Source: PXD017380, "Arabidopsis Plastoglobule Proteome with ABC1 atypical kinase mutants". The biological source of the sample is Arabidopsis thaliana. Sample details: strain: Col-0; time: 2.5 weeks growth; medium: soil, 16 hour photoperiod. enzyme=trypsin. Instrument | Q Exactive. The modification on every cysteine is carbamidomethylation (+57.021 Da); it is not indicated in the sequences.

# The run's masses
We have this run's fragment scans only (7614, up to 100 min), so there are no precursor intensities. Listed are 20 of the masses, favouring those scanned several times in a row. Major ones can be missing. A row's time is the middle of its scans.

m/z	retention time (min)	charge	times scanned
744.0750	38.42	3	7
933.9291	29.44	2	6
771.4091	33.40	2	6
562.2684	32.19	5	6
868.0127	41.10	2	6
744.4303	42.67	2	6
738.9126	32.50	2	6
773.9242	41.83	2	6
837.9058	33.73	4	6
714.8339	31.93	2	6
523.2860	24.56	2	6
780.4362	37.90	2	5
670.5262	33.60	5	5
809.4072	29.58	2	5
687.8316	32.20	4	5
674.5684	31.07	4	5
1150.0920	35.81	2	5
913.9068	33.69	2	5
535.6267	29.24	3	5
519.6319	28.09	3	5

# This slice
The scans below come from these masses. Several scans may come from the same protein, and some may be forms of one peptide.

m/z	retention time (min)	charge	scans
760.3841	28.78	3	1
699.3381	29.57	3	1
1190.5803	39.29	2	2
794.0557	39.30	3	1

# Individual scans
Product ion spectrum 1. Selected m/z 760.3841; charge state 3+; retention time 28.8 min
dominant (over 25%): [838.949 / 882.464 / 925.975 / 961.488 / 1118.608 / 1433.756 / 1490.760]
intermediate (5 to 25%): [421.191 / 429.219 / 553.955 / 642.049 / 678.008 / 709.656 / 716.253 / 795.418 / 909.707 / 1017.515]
Candidate sequences:
1. ASAQASSSVGESVAQTSEKDVLK (probable, 90%)
Identified fragments: 795.42 y(15)^2, 838.95 y(16)^2, 882.46 y(17)^2, 925.98 y(18)^2, 961.49 y(19)^2, 1118.61 y(10), 1433.76 y(13), 1490.76 y(14)

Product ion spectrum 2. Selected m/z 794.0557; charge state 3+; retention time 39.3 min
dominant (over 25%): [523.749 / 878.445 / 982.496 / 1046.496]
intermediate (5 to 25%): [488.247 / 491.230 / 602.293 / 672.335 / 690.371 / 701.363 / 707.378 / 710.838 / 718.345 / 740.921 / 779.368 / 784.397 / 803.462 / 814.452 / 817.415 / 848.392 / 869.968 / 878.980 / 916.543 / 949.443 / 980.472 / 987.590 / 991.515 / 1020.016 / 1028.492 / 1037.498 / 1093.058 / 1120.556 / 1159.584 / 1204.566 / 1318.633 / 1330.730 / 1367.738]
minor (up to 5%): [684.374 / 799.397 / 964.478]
Candidate sequences:
1. VGIFDADVYGPSLPTM[+15.9949]VNPESR (confident, 99%)
Identified fragments: 488.25 y(4), 523.75 y(9)^2, 602.29 y(5), 672.34 y(12)^2, 701.36 y(6), 718.35 b(7), 784.40 y(7)-CH4SO, 799.40 b(8)-H2O, 817.42 b(8), 848.39 y(7), 949.44 y(8), 980.47 b(9), 982.50 y(9)-CH4SO, 1028.49 y(9)-H2O, 1037.50 b(10), 1046.50 y(9), 1159.58 y(10)

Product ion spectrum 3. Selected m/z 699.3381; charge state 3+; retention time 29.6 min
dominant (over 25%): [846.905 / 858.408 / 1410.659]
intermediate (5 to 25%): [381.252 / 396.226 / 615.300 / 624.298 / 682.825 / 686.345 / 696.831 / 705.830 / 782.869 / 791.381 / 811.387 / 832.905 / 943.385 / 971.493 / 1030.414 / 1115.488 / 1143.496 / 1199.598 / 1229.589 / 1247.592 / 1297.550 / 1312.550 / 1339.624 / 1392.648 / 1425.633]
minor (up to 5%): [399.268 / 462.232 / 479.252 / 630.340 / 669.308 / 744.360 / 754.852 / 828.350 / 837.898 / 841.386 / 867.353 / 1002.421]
Candidate sequences: not identified

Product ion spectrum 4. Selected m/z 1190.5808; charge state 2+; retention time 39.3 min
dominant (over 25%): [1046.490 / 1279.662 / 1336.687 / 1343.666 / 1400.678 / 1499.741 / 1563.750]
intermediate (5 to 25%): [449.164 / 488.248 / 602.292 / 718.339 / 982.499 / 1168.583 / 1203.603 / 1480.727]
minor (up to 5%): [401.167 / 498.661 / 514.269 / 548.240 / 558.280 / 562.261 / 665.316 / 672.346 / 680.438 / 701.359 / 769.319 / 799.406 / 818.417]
The same neutral mass as scan 2, in a different charge state and at about the same time. Shared peaks include scan 2's b(7), y(4), y(5), y(6), y(9) and y(12)^2.
Candidate sequences:
1. VGIFDADVYGPSLPTM[+15.9949]VNPESR (probable, 90%)
Identified fragments: 401.17 internal DADV, 488.25 y(4), 514.27 b(5)-H2O, 602.29 y(5), 672.35 y(12)^2, 701.36 y(6), 718.34 b(7), 799.41 b(8)-H2O, 982.50 y(9)-CH4SO, 1046.49 y(9), 1279.66 y(12)-CH4SO, 1336.69 y(13)-CH4SO, 1343.67 y(12), 1400.68 y(13), 1563.75 y(14)

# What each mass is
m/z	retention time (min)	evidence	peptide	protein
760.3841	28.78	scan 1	ASAQASSSVGESVAQTSEKDVLK	HCF101
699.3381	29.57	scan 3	unknown	-
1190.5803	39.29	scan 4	VGIFDADVYGPSLPTM[+15.9949]VNPESR	HCF101
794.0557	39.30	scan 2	VGIFDADVYGPSLPTM[+15.9949]VNPESR	HCF101

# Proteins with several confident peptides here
- Scans 1, 2 and 4: 2 peptides of Fe-S cluster assembly factor HCF101, chloroplastic (HCF101, Q6STH5). These scans cover residues 63-85 and 208-229 of its 532 residues.